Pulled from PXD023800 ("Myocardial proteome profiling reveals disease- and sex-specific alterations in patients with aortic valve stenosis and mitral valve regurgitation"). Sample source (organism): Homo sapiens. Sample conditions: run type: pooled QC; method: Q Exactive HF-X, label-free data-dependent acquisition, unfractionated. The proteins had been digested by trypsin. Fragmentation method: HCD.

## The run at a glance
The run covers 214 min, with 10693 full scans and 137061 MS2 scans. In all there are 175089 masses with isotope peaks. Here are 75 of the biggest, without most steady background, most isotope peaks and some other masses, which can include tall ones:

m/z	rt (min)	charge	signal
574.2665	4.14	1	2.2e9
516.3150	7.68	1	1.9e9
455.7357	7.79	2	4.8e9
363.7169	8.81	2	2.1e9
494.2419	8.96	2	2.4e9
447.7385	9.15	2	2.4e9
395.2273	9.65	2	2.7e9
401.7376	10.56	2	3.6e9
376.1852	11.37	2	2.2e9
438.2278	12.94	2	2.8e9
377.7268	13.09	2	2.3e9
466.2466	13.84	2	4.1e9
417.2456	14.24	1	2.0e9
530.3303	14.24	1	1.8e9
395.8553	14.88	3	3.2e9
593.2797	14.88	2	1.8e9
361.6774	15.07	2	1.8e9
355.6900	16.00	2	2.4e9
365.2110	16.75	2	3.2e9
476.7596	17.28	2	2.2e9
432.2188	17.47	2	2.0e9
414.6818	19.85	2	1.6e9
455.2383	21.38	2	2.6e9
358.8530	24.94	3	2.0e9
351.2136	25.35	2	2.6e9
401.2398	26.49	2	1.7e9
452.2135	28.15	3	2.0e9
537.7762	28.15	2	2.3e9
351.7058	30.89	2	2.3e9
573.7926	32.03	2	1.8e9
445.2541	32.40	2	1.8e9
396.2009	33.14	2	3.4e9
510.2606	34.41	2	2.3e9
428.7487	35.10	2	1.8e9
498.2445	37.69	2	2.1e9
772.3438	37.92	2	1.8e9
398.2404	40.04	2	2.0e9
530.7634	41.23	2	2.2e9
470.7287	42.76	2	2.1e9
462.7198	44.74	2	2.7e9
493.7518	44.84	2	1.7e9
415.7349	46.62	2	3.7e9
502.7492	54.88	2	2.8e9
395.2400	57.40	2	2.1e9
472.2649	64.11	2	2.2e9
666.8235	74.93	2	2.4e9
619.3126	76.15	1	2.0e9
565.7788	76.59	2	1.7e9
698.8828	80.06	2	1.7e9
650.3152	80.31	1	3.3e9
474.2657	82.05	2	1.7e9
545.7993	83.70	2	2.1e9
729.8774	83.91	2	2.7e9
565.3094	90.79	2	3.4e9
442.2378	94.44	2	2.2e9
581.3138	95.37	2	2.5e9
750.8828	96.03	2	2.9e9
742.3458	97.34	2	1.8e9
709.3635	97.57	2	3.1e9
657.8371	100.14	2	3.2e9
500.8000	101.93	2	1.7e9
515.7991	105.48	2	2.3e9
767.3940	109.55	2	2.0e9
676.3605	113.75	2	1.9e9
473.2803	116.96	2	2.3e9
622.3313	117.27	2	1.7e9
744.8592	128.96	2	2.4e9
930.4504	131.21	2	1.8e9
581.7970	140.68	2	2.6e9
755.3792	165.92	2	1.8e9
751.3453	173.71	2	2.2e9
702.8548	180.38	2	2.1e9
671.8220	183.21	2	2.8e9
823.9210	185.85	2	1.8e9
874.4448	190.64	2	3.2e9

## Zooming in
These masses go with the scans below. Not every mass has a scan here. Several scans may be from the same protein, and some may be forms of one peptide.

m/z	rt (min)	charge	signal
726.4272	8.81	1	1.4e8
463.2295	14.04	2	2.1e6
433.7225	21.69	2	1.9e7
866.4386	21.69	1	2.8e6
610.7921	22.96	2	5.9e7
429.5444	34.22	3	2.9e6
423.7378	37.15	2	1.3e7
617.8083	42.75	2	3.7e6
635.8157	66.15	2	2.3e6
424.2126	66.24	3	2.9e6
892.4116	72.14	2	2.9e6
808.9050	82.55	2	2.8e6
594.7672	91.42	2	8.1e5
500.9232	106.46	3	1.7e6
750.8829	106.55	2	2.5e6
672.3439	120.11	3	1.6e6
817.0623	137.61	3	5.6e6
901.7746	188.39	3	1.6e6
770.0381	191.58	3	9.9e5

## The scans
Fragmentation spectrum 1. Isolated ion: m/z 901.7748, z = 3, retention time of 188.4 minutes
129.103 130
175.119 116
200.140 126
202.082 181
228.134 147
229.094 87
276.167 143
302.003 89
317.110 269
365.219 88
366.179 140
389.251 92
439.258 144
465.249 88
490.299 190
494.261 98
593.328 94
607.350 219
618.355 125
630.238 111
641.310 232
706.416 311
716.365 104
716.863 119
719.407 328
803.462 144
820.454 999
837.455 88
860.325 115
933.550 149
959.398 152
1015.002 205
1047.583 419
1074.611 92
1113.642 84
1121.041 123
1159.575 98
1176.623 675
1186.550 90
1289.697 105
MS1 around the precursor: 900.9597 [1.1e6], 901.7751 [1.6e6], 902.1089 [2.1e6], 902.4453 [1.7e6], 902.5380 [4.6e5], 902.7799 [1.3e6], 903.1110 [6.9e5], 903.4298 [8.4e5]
Plausible peptides:
1. SNDPDTTEVNLNNIENITTQTLTR: very strong
Source protein: Leiomodin-2 (LMOD2, Q6P5Q4)
Interpreted peaks: 175.119 (y1 +R) | 276.167 (y2 +T) | 389.251 (y3 +L) | 490.299 (y4 +T) | 618.355 (y5 +Q) | 719.407 (y6 +T) | 820.454 (y7 +T) | 1047.583 (y9 +NI) | 1176.623 (y10 +E) | 1289.697 (y11 +I) | 202.082 (b2 +SN) | 317.110 (b3 +D) | 630.238 (b6 +PDT) | 860.325 (b8 +TE) | 959.398 (b9 +V) | 200.140 (int NL-CO) | 228.134 (int NL) | 229.094 (int NN)

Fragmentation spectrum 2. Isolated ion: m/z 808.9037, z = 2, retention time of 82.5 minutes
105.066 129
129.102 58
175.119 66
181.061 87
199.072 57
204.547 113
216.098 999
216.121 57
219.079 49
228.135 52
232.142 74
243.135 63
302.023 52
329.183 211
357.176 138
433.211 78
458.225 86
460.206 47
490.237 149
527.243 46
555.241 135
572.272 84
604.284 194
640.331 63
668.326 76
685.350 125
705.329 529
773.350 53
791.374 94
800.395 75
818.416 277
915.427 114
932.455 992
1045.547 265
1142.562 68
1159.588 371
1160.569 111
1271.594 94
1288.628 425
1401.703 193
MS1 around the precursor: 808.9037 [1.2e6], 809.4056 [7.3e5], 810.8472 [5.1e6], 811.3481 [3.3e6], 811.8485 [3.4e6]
Plausible peptides:
1. SQIENINLTNGSNGR: very strong
Source protein: Leiomodin-2 (LMOD2, Q6P5Q4)
Interpreted peaks: 175.119 (y1 +R) | 232.142 (y2 +G) | 433.211 (y4 +SN) | 490.237 (y5 +G) | 604.284 (y6 +N) | 705.329 (y7 +T) | 818.416 (y8 +L) | 932.455 (y9 +N) | 1045.547 (y10 +I) | 1159.588 (y11 +N) | 1288.628 (y12 +E) | 1401.703 (y13 +I) | 216.098 (b2 +SQ) | 329.183 (b3 +I) | 458.225 (b4 +E) | 572.272 (b5 +N) | 685.350 (b6 +I) | 915.427 (y9-NH3) | 1142.562 (y11-NH3) | 1271.594 (y12-NH3) | 199.072 (b2-NH3) | 555.241 (b5-NH3) | 668.326 (b6-NH3) | 800.395 (precursor-NH3^2) | 228.135 (int NI) | 243.135 (int IE) | 357.176 (int IEN)

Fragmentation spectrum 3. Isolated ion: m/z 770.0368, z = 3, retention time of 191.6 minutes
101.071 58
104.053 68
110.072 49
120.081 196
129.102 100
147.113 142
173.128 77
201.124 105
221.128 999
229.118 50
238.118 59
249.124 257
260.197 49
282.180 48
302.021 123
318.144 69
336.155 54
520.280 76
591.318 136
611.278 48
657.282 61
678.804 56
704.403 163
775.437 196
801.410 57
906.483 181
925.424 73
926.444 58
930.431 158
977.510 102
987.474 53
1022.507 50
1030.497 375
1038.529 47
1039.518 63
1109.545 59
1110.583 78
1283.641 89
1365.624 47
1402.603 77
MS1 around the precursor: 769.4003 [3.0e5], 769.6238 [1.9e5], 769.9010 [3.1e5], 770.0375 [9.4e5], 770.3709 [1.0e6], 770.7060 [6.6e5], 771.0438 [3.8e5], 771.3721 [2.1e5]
Plausible peptides:
1. TFSLANTHADDSAAMAIAEMLK: very strong
Source protein: Leiomodin-2 (LMOD2, Q6P5Q4)
Interpreted peaks: 147.113 (y1 +K) | 260.197 (y2 +L) | 591.318 (y5 +AEM) | 704.403 (y6 +I) | 775.437 (y7 +A) | 906.483 (y8 +M) | 977.510 (y9 +A) | 1365.624 (y13) | 930.431 (y18^2) | 1030.497 (y20^2 +SL) | 249.124 (b2 +TF) | 336.155 (b3 +S) | 520.280 (b5 +LA) | 1402.603 (b14) | 129.102 (y1-H2O) | 318.144 (b3-H2O) | 926.444 (b9-NH3) | 657.282 (b13-H2O^2) | 221.128 (a2) | 173.128 (int SL-CO) | 201.124 (int SL) | 104.053 (imm. M) | 110.072 (imm. H) | 120.081 (imm. F)

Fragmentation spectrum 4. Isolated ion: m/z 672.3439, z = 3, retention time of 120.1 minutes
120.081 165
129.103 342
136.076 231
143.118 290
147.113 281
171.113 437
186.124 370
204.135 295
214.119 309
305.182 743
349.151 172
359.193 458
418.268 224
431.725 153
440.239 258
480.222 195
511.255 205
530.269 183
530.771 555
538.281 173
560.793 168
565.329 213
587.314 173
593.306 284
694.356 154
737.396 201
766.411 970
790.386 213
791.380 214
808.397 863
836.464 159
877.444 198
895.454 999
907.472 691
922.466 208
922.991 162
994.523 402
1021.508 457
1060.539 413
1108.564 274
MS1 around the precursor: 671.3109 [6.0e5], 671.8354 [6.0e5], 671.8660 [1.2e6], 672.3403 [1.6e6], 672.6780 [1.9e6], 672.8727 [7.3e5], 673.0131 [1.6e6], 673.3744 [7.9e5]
Plausible peptides:
1. VNEHITNVNVESNFITGK: very strong
Source protein: Leiomodin-2 (LMOD2, Q6P5Q4)
Interpreted peaks: 147.113 (y1 +K) | 204.135 (y2 +G) | 305.182 (y3 +T) | 418.268 (y4 +I) | 766.411 (y7 +SNF) | 895.454 (y8 +E) | 994.523 (y9 +V) | 1108.564 (y10 +N) | 214.119 (b2 +VN) | 480.222 (b4 +EH) | 593.306 (b5 +I) | 694.356 (b6 +T) | 808.397 (b7 +N) | 907.472 (b8 +V) | 1021.508 (b9 +N) | 511.255 (b9^2) | 560.793 (b10^2 +V) | 129.103 (y1-H2O) | 877.444 (y8-H2O) | 790.386 (b7-H2O) | 186.124 (a2) | 349.151 (int SNF) | 120.081 (imm. F)

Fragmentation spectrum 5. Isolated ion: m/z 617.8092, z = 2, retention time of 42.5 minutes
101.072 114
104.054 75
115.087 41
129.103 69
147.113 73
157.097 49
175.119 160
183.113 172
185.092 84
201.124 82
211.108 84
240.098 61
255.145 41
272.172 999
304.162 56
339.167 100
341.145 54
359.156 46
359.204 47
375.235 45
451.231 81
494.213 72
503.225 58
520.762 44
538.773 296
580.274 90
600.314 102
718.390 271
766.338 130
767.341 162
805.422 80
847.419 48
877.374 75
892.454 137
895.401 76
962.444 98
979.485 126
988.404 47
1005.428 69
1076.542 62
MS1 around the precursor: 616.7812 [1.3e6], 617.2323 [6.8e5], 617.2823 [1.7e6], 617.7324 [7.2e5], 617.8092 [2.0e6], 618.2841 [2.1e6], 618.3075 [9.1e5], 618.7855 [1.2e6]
Plausible peptides:
1. GTPSSSPYVSPR: very strong
Source protein: Leiomodin-2 (LMOD2, Q6P5Q4)
Interpreted peaks: 175.119 (y1 +R) | 272.172 (y2 +P) | 359.204 (y3 +S) | 718.390 (y6 +PYV) | 805.422 (y7 +S) | 892.454 (y8 +S) | 979.485 (y9 +S) | 1076.542 (y10 +P) | 538.773 (y10^2) | 255.145 (y2-NH3) | 157.097 (int PS-CO) | 185.092 (int PS) | 359.156 (int PSSS)

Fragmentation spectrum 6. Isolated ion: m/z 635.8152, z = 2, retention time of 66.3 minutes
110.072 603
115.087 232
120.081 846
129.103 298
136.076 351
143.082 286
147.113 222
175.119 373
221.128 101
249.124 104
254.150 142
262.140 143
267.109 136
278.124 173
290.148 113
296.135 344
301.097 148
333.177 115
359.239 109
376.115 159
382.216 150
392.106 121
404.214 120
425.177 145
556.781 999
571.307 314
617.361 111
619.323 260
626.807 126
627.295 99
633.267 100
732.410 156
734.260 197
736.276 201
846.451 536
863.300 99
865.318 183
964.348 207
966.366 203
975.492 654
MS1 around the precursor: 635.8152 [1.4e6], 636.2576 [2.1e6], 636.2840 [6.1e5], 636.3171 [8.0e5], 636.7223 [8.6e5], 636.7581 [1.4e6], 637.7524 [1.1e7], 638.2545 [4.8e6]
Plausible peptides:
1. SAHENLMEAIR: very strong
Source protein: Leiomodin-2 (LMOD2, Q6P5Q4)
Interpreted peaks: 175.119 (y1 +R) | 359.239 (y3 +AI) | 619.323 (y5 +ME) | 732.410 (y6 +L) | 846.451 (y7 +N) | 975.492 (y8 +E) | 556.781 (y9^2 +H) | 296.135 (b3 +SAH) | 425.177 (b4 +E) | 278.124 (b3-H2O) | 626.807 (precursor-H2O^2) | 627.295 (precursor-NH3^2) | 267.109 (int HE) | 110.072 (imm. H)

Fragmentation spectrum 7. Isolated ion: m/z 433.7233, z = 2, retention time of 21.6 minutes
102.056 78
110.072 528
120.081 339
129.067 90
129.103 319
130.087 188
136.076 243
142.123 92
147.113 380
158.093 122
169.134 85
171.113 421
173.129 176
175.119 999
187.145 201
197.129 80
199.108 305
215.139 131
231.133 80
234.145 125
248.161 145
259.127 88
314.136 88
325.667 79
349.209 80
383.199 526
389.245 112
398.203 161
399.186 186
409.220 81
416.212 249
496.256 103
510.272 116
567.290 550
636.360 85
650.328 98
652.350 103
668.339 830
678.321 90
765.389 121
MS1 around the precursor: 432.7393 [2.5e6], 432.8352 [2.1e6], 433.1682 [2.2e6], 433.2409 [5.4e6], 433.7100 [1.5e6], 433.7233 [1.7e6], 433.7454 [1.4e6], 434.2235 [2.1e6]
Plausible peptides:
1. TPTGTFSR: very strong
Source protein: Leiomodin-2 (LMOD2, Q6P5Q4)
Interpreted peaks: 175.119 (y1 +R) | 409.220 (y3 +FS) | 510.272 (y4 +T) | 567.290 (y5 +G) | 668.339 (y6 +T) | 765.389 (y7 +P) | 383.199 (y7^2) | 199.108 (b2 +TP) | 158.093 (y1-NH3) | 650.328 (y6-H2O) | 325.667 (y6-H2O^2) | 171.113 (a2) | 120.081 (imm. F)

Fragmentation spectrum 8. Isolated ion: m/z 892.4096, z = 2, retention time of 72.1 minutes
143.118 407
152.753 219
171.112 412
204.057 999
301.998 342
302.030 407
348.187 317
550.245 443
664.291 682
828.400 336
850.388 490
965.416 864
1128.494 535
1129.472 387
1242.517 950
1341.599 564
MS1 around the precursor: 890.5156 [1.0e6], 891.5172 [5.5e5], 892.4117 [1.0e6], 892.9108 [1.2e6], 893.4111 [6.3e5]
Plausible peptides:
1. GINGTVNYDSVNSDNSK: very strong
Source protein: Leiomodin-2 (LMOD2, Q6P5Q4)
Interpreted peaks: 348.187 (y3 +NSK) | 550.245 (y5 +SD) | 664.291 (y6 +N) | 850.388 (y8 +SV) | 965.416 (y9 +D) | 1128.494 (y10 +Y) | 1242.517 (y11 +N) | 1341.599 (y12 +V) | 171.112 (b2 +GI) | 143.118 (a2)

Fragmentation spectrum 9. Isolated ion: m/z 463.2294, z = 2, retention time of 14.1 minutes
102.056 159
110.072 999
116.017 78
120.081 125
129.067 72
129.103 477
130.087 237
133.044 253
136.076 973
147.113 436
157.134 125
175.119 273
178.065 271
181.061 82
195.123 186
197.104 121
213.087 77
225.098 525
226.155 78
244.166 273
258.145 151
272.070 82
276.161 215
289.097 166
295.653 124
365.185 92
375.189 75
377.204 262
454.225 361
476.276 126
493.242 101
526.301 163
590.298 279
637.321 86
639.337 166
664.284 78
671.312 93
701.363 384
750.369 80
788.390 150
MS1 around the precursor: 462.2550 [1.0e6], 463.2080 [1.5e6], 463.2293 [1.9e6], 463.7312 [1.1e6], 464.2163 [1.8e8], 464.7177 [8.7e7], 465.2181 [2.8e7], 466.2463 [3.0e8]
Plausible peptides:
1. HSPWSSPK: very strong
Source protein: Leiomodin-2 (LMOD2, Q6P5Q4)
Interpreted peaks: 147.113 (y1 +K) | 244.166 (y2 +P) | 701.363 (y6) | 788.390 (y7 +S) | 225.098 (b2 +HS) | 129.103 (y1-H2O) | 130.087 (y1-NH3) | 226.155 (y2-H2O) | 664.284 (b6-H2O) | 197.104 (a2) | 454.225 (precursor-H2O^2) | 110.072 (imm. H)

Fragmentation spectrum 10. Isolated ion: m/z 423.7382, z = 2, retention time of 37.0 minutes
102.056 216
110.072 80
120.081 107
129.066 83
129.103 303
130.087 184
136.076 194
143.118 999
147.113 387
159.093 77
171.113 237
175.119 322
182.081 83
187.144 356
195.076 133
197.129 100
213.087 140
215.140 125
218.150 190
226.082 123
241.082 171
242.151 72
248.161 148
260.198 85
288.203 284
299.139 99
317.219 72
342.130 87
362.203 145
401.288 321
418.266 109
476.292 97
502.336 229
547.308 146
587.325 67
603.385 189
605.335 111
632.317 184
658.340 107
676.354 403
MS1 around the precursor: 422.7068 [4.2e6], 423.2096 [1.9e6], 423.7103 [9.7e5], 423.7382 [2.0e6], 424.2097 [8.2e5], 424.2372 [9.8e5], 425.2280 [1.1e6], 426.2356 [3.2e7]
Plausible peptides:
1. ENTTLLR: very strong
Source protein: Leiomodin-2 (LMOD2, Q6P5Q4)
Interpreted peaks: 175.119 (y1 +R) | 288.203 (y2 +L) | 401.288 (y3 +L) | 502.336 (y4 +T) | 603.385 (y5 +T) | 226.082 (b2-H2O) | 102.056 (a1)

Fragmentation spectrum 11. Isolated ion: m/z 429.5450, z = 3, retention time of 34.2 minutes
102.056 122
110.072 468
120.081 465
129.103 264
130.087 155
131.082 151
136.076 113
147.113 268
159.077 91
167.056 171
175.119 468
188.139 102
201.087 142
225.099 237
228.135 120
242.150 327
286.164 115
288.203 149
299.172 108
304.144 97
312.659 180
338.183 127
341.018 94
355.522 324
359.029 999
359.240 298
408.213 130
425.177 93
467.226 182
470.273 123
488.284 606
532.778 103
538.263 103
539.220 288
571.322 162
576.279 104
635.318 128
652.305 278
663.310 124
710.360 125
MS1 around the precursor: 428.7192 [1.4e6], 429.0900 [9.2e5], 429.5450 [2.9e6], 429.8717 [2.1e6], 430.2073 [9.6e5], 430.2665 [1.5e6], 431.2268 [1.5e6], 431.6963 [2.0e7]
Compared with scan 6, this peptide measures about 16.00 Da heavier. Shared peaks include scan 6's b4, y1 and y3. Moved by the same mass: that scan's y5 to 635.318.
Plausible peptides:
1. SAHENLM[Oxidation]EAIR: very strong
Source protein: Leiomodin-2 (LMOD2, Q6P5Q4)
Interpreted peaks: 175.119 (y1 +R) | 288.203 (y2 +I) | 359.240 (y3 +A) | 488.284 (y4 +E) | 635.318 (y5 +M[Oxidation]) | 159.077 (b2 +SA) | 425.177 (b4 +HE) | 539.220 (b5 +N) | 652.305 (b6 +L) | 470.273 (y4-H2O) | 571.322 (y5-CH4SO) | 131.082 (a2) | 408.213 (precursor-CH4SO^3) | 102.056 (imm. E) | 110.072 (imm. H)

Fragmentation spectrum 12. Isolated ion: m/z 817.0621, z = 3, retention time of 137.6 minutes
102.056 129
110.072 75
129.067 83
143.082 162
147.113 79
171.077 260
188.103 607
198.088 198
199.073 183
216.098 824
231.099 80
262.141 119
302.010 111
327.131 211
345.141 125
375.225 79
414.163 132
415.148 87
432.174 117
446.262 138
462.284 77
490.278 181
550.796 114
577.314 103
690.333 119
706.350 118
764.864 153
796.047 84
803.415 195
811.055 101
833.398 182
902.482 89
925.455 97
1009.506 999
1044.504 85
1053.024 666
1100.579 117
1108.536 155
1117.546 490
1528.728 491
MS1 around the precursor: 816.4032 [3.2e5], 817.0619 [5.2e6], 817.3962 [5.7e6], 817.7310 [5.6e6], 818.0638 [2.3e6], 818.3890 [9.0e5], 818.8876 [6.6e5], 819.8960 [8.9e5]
Plausible peptides:
1. NTESPAAIHPC[Carbamidomethyl]GNPTVIEDALDK: very strong
Source protein: Leiomodin-2 (LMOD2, Q6P5Q4)
Interpreted peaks: 147.113 (y1 +K) | 262.141 (y2 +D) | 375.225 (y3 +L) | 446.262 (y4 +A) | 690.333 (y6 +ED) | 803.415 (y7 +I) | 902.482 (y8 +V) | 1100.579 (y10 +PT) | 550.796 (y10^2) | 1528.728 (y14) | 764.864 (y14^2) | 833.398 (y15^2 +H) | 925.455 (y17^2 +AI) | 1009.506 (y19^2 +PA) | 1053.024 (y20^2 +S) | 1117.546 (y21^2 +E) | 216.098 (b2 +NT) | 345.141 (b3 +E) | 432.174 (b4 +S) | 1044.504 (y20-NH3^2) | 1108.536 (y21-H2O^2) | 198.088 (b2-H2O) | 199.073 (b2-NH3) | 327.131 (b3-H2O) | 414.163 (b4-H2O) | 415.148 (b4-NH3) | 188.103 (a2) | 811.055 (precursor-H2O^3) | 143.082 (int AA) | 231.099 (int TE) | 490.278 (int PAAIH) | 102.056 (imm. E) | 110.072 (imm. H)

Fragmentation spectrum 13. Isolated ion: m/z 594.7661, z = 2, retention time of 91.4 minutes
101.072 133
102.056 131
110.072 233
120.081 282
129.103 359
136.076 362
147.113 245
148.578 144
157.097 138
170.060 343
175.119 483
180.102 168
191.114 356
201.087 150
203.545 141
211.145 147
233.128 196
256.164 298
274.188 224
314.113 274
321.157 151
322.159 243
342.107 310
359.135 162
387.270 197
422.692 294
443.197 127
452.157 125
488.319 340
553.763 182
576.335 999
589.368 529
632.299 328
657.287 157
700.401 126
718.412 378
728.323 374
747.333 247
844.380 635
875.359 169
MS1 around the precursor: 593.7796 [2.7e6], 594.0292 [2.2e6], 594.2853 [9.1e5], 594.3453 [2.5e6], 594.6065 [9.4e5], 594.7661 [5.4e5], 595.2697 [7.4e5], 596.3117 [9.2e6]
Plausible peptides:
1. EALM[Oxidation]AYW[Dioxidation]EK: moderate
Source protein: Leiomodin-2 (LMOD2, Q6P5Q4), if the peptide is right
Interpreted peaks: 147.113 (y1 +K) | 657.287 (y4 +YW[Dioxidation]E) | 728.323 (y5 +A) | 875.359 (y6 +M[Oxidation]) | 201.087 (b2 +EA) | 129.103 (y1-H2O) | 443.197 (b4-H2O) | 102.056 (a1) | 136.076 (imm. Y)

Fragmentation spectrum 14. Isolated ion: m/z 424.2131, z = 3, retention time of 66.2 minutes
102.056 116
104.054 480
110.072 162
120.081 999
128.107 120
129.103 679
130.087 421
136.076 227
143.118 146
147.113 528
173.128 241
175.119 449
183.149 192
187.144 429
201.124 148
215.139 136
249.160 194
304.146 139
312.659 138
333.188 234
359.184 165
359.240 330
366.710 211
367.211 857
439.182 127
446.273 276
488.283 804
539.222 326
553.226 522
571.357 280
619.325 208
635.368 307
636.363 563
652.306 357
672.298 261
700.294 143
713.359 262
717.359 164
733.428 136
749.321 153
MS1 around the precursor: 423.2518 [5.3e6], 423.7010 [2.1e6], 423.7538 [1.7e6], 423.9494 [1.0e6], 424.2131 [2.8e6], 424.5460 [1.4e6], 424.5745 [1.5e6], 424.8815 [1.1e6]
Same neutral mass as scan 6, at another charge and at about the same time. Recurring here: that scan's y1, y3 and y5.
Plausible peptides:
1. SAHENLMEAIR: very strong
Source protein: Leiomodin-2 (LMOD2, Q6P5Q4)
Interpreted peaks: 175.119 (y1 +R) | 359.240 (y3 +AI) | 488.283 (y4 +E) | 619.325 (y5 +M) | 366.710 (y6^2 +L) | 539.222 (b5) | 652.306 (b6 +L) | 102.056 (imm. E) | 104.054 (imm. M) | 110.072 (imm. H)

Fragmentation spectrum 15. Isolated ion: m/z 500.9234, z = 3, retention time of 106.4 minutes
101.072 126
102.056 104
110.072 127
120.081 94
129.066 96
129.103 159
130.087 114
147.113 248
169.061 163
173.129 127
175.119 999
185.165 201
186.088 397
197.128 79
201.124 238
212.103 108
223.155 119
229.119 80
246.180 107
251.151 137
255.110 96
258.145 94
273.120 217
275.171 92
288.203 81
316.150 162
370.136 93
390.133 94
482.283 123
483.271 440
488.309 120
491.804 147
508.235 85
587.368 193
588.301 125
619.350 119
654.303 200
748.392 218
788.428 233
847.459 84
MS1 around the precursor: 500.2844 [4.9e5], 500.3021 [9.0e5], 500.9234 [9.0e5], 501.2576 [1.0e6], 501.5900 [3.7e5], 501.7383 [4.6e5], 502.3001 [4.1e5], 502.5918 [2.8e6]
Plausible peptides:
1. HIMGSQVEMEIVK: very strong
Source protein: Leiomodin-2 (LMOD2, Q6P5Q4)
Interpreted peaks: 147.113 (y1 +K) | 246.180 (y2 +V) | 488.309 (y4 +EI) | 619.350 (y5 +M) | 748.392 (y6 +E) | 847.459 (y7 +V) | 251.151 (b2 +HI) | 654.303 (b6) | 129.103 (y1-H2O) | 130.087 (y1-NH3) | 508.235 (b5-H2O) | 223.155 (a2) | 255.110 (int GSQ-H2O) | 273.120 (int GSQ) | 390.133 (int EME) | 101.072 (imm. Q) | 102.056 (imm. E) | 110.072 (imm. H)

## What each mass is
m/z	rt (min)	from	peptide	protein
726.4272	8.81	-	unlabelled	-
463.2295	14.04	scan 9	HSPWSSPK	LMOD2
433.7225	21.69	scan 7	TPTGTFSR	LMOD2
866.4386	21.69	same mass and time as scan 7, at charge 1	TPTGTFSR	LMOD2
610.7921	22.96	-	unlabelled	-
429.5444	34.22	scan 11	SAHENLM[Oxidation]EAIR	LMOD2
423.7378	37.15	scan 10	ENTTLLR	LMOD2
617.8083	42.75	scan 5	GTPSSSPYVSPR	LMOD2
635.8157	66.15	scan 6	SAHENLMEAIR	LMOD2
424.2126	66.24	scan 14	SAHENLMEAIR	LMOD2
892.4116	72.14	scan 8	GINGTVNYDSVNSDNSK	LMOD2
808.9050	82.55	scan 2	SQIENINLTNGSNGR	LMOD2
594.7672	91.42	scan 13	EALM[Oxidation]AYW[Dioxidation]EK (uncertain)	LMOD2, if the peptide is right
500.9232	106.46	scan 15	HIMGSQVEMEIVK	LMOD2
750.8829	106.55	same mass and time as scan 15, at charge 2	HIMGSQVEMEIVK	LMOD2
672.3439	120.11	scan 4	VNEHITNVNVESNFITGK	LMOD2
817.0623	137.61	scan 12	NTESPAAIHPC[Carbamidomethyl]GNPTVIEDALDK	LMOD2
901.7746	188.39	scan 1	SNDPDTTEVNLNNIENITTQTLTR	LMOD2
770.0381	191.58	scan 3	TFSLANTHADDSAAMAIAEMLK	LMOD2

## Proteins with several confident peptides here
- Scans 1, 2, 3, 4, 5, 6, 7, 8, 9, 10, 11, 12, 14 and 15: 12 peptides of Leiomodin-2 (LMOD2, Q6P5Q4). These scans cover residues 59-66, 146-162, 168-205, 208-231, 244-283, 308-320, 324-330, 383-402 and 520-530 of its 547 residues. Scan 13 may belong here too.